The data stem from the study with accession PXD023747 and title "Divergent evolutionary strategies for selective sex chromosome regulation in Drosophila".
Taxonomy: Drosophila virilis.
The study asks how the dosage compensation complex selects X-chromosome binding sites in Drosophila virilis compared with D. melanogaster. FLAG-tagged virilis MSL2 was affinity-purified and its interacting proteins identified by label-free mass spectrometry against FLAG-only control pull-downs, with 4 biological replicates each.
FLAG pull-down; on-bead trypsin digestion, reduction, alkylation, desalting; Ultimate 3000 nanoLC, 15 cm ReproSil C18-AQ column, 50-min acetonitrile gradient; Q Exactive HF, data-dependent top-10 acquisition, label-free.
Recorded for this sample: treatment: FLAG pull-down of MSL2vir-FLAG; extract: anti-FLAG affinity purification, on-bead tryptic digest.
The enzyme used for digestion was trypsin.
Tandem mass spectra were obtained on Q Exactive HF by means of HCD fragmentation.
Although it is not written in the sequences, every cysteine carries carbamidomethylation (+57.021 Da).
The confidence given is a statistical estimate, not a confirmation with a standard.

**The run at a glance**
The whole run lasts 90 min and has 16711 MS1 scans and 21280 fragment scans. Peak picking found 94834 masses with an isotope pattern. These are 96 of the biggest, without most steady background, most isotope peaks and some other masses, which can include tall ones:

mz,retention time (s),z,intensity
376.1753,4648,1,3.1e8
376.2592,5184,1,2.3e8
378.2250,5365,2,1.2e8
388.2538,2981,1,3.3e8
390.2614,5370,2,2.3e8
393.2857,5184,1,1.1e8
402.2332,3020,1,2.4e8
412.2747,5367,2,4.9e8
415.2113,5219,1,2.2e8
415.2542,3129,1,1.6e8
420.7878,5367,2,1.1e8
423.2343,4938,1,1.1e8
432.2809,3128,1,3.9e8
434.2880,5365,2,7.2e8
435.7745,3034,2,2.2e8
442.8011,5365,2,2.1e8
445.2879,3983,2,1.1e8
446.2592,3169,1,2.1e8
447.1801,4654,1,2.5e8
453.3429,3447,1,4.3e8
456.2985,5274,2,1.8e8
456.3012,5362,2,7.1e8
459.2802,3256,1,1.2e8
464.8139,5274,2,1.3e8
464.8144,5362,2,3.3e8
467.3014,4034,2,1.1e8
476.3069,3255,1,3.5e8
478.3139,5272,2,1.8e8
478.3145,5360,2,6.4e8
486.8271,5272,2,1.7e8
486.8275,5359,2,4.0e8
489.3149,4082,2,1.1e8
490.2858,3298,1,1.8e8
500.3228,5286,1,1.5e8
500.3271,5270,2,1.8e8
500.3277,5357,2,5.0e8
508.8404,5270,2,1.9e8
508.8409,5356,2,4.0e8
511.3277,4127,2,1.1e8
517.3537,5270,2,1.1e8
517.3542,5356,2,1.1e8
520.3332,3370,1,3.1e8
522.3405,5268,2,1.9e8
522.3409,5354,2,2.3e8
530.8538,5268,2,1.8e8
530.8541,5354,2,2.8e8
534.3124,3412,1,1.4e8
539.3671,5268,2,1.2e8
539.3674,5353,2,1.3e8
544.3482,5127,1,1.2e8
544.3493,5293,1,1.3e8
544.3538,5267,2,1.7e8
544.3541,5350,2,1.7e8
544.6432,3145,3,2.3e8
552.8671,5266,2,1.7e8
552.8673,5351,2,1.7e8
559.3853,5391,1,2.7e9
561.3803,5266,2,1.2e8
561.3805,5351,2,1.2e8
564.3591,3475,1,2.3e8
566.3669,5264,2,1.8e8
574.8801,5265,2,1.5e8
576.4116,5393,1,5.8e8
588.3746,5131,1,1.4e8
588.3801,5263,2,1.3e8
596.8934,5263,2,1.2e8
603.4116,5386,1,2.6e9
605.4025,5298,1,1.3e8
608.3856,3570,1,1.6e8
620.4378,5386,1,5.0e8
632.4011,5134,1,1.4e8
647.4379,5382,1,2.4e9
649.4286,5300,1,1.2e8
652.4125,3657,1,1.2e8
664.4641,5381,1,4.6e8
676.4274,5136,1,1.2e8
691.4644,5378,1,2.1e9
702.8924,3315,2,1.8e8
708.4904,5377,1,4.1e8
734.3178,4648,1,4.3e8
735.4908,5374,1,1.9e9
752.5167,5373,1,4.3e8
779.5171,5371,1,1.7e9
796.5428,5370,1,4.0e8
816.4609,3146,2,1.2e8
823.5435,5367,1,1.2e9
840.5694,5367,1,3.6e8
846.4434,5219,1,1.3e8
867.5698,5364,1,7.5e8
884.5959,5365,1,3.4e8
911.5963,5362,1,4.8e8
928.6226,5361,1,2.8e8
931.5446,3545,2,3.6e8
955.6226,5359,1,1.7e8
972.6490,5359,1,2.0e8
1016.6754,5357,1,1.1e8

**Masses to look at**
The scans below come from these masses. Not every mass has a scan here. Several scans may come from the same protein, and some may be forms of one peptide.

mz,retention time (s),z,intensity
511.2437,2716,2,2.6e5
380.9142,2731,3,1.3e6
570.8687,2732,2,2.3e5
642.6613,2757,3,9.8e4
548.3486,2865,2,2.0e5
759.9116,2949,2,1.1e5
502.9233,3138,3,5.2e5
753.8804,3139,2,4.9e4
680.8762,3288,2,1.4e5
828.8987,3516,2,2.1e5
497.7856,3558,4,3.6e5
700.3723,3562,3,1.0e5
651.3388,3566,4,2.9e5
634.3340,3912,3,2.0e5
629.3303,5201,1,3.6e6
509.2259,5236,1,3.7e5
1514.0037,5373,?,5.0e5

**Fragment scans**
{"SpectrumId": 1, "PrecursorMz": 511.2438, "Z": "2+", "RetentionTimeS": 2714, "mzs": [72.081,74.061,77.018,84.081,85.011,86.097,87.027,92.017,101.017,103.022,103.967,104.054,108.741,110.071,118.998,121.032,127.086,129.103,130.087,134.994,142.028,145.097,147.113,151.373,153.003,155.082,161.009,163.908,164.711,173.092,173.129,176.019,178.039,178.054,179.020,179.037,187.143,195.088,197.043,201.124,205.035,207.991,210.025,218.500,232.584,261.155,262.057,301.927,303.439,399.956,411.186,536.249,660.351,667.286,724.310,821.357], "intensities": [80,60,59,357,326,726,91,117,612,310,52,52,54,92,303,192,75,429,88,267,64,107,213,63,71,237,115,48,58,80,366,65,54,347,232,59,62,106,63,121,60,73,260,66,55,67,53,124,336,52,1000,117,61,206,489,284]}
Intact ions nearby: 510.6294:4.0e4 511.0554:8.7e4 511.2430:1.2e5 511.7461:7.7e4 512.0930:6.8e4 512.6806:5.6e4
Annotated peaks: 84.081 imm K-NH3, 86.097 imm L/I, 104.054 imm M, 129.103 y1-H2O, 130.087 y1-NH3, 147.113 y1, 173.129 a2, 201.124 b2, 261.155 y2, 411.186 y8^2+, 536.249 y5, 667.286 y6, 724.310 y7, 821.357 y8
Possible peptides:
1. LSPGMGMSNK (0.99)

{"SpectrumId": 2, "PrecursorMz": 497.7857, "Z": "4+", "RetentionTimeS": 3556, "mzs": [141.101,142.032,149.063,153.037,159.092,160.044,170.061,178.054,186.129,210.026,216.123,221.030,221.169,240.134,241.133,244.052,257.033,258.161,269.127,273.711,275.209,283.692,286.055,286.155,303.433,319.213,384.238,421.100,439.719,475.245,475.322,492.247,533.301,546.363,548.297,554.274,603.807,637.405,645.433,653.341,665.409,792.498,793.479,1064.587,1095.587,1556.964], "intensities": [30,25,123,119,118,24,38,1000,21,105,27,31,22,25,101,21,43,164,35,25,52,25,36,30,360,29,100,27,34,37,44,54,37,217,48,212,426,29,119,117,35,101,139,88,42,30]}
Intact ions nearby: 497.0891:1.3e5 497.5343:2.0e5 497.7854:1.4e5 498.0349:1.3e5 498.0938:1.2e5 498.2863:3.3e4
Annotated peaks: 240.134 internal-PAA, 275.209 y2, 384.238 b3, 475.322 y4, 546.363 y5, 548.297 y10^2+, 645.433 y6, 653.341 y13-NH3^2+, 665.409 b6, 792.498 y7, 1064.587 b11, 1095.587 y10
Possible peptides:
1. LNRLPAAGVGDMFVATVKK isolated at M+1 (0.99)

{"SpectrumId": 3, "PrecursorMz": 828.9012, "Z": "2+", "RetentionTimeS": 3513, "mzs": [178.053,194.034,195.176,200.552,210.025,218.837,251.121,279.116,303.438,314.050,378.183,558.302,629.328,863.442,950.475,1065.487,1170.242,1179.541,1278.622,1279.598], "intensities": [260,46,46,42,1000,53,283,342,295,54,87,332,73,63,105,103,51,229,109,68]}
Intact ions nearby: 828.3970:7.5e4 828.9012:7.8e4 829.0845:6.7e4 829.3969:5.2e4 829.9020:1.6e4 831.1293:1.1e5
Annotated peaks: 251.121 a2, 279.116 b2, 378.183 b3, 558.302 y5, 629.328 y6, 863.442 y8, 950.475 y9, 1065.487 y10, 1179.541 y11, 1278.622 y12
Possible peptides:
1. MFVVNDSSFAPGTQR isolated at M+1 (0.99)

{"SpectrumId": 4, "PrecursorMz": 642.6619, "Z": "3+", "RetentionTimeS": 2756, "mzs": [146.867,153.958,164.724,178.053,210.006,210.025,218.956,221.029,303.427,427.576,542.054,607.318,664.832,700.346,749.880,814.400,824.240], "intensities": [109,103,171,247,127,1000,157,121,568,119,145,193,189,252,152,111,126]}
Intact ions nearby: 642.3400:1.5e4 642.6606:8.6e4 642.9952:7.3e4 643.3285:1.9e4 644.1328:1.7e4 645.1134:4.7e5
Annotated peaks: 607.318 y12^2+, 664.832 y13^2+, 700.346 y14^2+, 749.880 y15^2+, 814.400 y16^2+
Possible peptides:
1. AVQEVADASETPAPTRAGR (0.90)

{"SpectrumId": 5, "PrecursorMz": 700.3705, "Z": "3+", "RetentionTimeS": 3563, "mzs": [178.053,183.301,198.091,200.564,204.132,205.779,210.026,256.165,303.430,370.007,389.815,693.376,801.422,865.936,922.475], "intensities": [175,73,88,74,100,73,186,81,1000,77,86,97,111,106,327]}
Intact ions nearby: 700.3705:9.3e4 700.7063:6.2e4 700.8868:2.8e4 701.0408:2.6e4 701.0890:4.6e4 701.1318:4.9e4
Annotated peaks: 204.132 y2, 256.165 b3, 693.376 y13^2+, 801.422 y15^2+, 865.936 y16^2+, 922.475 y17^2+
Possible peptides:
1. AAILESEGVREAEINIAEGK (0.90)

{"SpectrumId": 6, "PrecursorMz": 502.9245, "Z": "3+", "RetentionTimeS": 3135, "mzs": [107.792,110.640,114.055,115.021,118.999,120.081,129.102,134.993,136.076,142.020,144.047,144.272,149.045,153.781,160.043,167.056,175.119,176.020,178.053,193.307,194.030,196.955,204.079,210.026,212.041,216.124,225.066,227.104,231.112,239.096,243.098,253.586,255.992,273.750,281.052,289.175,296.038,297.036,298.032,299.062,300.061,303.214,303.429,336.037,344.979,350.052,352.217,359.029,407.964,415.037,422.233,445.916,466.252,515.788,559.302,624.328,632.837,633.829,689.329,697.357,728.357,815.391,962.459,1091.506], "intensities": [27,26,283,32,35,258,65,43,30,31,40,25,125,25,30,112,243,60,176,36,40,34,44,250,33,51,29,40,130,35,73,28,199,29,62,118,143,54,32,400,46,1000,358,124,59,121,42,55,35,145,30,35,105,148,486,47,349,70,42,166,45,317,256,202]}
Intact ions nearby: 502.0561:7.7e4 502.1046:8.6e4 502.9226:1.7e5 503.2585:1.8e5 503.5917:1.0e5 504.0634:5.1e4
Annotated peaks: 114.055 b1, 120.081 imm F, 175.119 y1, 243.098 b2, 303.214 y2, 466.252 y7^2+, 515.788 y8^2+, 559.302 y9^2+, 624.328 y10-NH3^2+, 632.837 y10^2+, 697.357 y11^2+
Possible peptides:
1. (ac)-AEFSVERVEDKR (0.99)

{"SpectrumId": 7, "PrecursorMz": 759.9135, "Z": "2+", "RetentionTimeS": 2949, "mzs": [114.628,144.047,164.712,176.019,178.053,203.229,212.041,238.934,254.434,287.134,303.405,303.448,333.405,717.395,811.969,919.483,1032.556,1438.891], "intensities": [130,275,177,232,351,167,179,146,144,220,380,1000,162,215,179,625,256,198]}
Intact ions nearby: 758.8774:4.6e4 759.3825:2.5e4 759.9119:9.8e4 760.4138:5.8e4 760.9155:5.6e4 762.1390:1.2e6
Annotated peaks: 287.134 b3, 717.395 y9, 919.483 y11, 1032.556 y12
Possible peptides:
1. TGQTVLTTSGAAAAAAK (0.90)

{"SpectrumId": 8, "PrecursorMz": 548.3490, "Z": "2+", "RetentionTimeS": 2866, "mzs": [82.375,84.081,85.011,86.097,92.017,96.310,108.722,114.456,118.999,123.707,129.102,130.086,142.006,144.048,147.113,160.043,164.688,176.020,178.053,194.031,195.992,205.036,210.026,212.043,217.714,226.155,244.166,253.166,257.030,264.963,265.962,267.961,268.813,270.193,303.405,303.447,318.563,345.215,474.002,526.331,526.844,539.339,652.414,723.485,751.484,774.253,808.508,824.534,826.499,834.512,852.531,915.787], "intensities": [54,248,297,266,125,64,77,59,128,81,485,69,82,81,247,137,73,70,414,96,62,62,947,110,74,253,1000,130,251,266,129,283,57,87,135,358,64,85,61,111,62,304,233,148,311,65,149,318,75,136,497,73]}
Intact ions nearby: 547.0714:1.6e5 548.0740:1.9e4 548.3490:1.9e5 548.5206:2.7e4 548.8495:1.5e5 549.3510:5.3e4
Annotated peaks: 84.081 imm K-NH3, 86.097 imm L/I, 129.102 y1-H2O, 130.086 y1-NH3, 147.113 y1, 226.155 y2-H2O, 244.166 y2, 253.166 b2-NH3, 270.193 b2, 345.215 y3, 539.339 precursor-H2O^2+, 652.414 b6, 723.485 a7, 751.484 b7, 824.534 a8, 826.499 y8, 852.531 b8
Possible peptides:
1. LRPTLAVTPK (0.99)

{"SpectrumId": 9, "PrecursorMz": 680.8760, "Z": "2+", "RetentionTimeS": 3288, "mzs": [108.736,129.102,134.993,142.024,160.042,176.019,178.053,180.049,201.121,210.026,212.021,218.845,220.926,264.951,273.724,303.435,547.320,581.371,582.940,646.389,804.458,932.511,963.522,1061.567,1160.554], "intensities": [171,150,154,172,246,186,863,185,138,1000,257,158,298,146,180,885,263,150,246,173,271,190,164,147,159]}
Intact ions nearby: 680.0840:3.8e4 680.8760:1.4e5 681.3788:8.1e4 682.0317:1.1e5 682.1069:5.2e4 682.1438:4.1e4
Annotated peaks: 201.121 b2, 547.320 y5, 646.389 y6, 804.458 y8, 932.511 y9, 1061.567 y10
Possible peptides:
1. LSVEQSAVGLTTR (0.99)

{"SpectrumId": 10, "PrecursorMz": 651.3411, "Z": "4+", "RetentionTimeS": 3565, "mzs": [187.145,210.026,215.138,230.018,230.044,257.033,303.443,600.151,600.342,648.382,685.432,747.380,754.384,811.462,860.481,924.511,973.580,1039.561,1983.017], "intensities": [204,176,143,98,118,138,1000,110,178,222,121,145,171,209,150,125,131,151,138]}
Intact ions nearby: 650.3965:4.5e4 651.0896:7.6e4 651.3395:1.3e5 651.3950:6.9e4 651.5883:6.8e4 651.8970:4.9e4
Annotated peaks: 187.145 a2, 215.138 b2, 648.382 y5, 754.384 y13^2+, 1039.561 y8
Possible peptides:
1. ITLQLTHSEAPGDAQDLYFKTPR isolated at M+1 (0.60)

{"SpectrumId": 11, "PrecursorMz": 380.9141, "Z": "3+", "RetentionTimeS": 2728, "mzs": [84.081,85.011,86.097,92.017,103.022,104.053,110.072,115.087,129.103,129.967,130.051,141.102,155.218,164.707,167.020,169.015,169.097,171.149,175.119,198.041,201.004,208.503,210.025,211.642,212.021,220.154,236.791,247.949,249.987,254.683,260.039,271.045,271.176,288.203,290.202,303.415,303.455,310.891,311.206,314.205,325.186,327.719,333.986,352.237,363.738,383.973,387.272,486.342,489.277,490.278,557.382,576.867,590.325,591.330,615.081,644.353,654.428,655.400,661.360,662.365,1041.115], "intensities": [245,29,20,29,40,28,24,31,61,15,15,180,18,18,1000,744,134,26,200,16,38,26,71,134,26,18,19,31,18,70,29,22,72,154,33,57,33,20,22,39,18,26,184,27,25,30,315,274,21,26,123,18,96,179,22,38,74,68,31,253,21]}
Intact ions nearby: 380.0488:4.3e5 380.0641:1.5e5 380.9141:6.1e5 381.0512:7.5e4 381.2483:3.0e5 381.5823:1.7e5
Annotated peaks: 84.081 imm K-NH3, 86.097 imm L/I, 104.053 imm M, 129.103 b2^2+, 175.119 y1, 271.176 y2-NH3, 288.203 y2, 327.719 y6^2+, 387.272 y3, 486.342 y4, 557.382 y5, 654.428 y6, 655.400 b6
Possible peptides:
1. KKVMPAVVIR (0.99)

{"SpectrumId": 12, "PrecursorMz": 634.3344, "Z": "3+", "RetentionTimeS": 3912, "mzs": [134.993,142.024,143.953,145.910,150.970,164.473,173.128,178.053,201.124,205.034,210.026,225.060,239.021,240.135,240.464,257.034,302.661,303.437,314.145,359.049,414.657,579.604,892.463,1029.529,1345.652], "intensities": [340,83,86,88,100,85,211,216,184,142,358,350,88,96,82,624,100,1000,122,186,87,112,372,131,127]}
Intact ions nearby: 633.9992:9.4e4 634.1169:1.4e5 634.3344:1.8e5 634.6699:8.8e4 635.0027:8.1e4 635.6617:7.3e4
Annotated peaks: 173.128 a2, 201.124 b2, 892.463 y7, 1029.529 y8
Possible peptides:
1. ISLNQALMHPFIQEKM isolated at M+1 (0.60)

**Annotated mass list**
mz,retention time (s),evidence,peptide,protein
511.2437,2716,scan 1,LSPGMGMSNK,"Uncharacterized protein, isoform A (B4M4D2)"
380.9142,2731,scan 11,KKVMPAVVIR,Large ribosomal subunit protein uL14 (B4LMW0)
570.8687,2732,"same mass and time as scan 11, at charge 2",KKVMPAVVIR,Large ribosomal subunit protein uL14 (B4LMW0)
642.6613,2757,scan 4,AVQEVADASETPAPTRAGR,"Uncharacterized protein, isoform A (B4M4D2)"
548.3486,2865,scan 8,LRPTLAVTPK,"Uncharacterized protein, isoform A (B4M4D2)"
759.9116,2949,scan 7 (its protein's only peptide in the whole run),TGQTVLTTSGAAAAAAK,"Uncharacterized protein, isoform C (A0A0Q9W5W0) (rests on one peptide)"
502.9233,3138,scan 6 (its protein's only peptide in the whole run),(ac)-AEFSVERVEDKR,Dvir\HP1B (rests on one peptide)
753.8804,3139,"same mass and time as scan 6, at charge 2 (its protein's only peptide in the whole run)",(ac)-AEFSVERVEDKR,Dvir\HP1B (rests on one peptide)
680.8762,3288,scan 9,LSVEQSAVGLTTR,"Uncharacterized protein, isoform A (B4M4D2)"
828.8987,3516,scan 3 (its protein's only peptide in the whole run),MFVVNDSSFAPGTQR isolated at M+1,"Uncharacterized protein, isoform C (A0A0Q9W5W0) (rests on one peptide)"
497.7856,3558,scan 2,LNRLPAAGVGDMFVATVKK isolated at M+1,Large ribosomal subunit protein uL14 (B4LMW0)
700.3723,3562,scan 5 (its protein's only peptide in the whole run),AAILESEGVREAEINIAEGK,Band 7 domain-containing protein (B4LP02) (rests on one peptide)
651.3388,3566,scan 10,ITLQLTHSEAPGDAQDLYFKTPR isolated at M+1 (uncertain),"Uncharacterized protein, isoform A (B4M4D2), if the peptide is right"
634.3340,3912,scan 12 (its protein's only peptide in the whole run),ISLNQALMHPFIQEKM isolated at M+1 (uncertain),"Serine/threonine-protein kinase PRP4 homolog (B4LHD5), if the peptide is right (rests on one peptide)"
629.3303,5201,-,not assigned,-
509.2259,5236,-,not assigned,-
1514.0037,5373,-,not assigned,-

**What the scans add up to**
- Scans 1, 4, 8 and 9: 4 peptides of Uncharacterized protein, isoform A (Dvir\GJ10260, B4M4D2). These scans cover residues 317-326, 494-503, 831-843 and 3678-3696 of its 3727 residues. Scan 10 may belong here too.
- Scans 2 and 11: 2 peptides of Large ribosomal subunit protein uL14 (Dvir\GJ22396, B4LMW0). These scans cover residues 49-67 and 74-83 of its 140 residues.
- Scans 3 and 7: 2 peptides of Uncharacterized protein, isoform C (Dvir\GJ20060, A0A0Q9W5W0). These scans cover residues 75-89 and 158-174 of its 854 residues.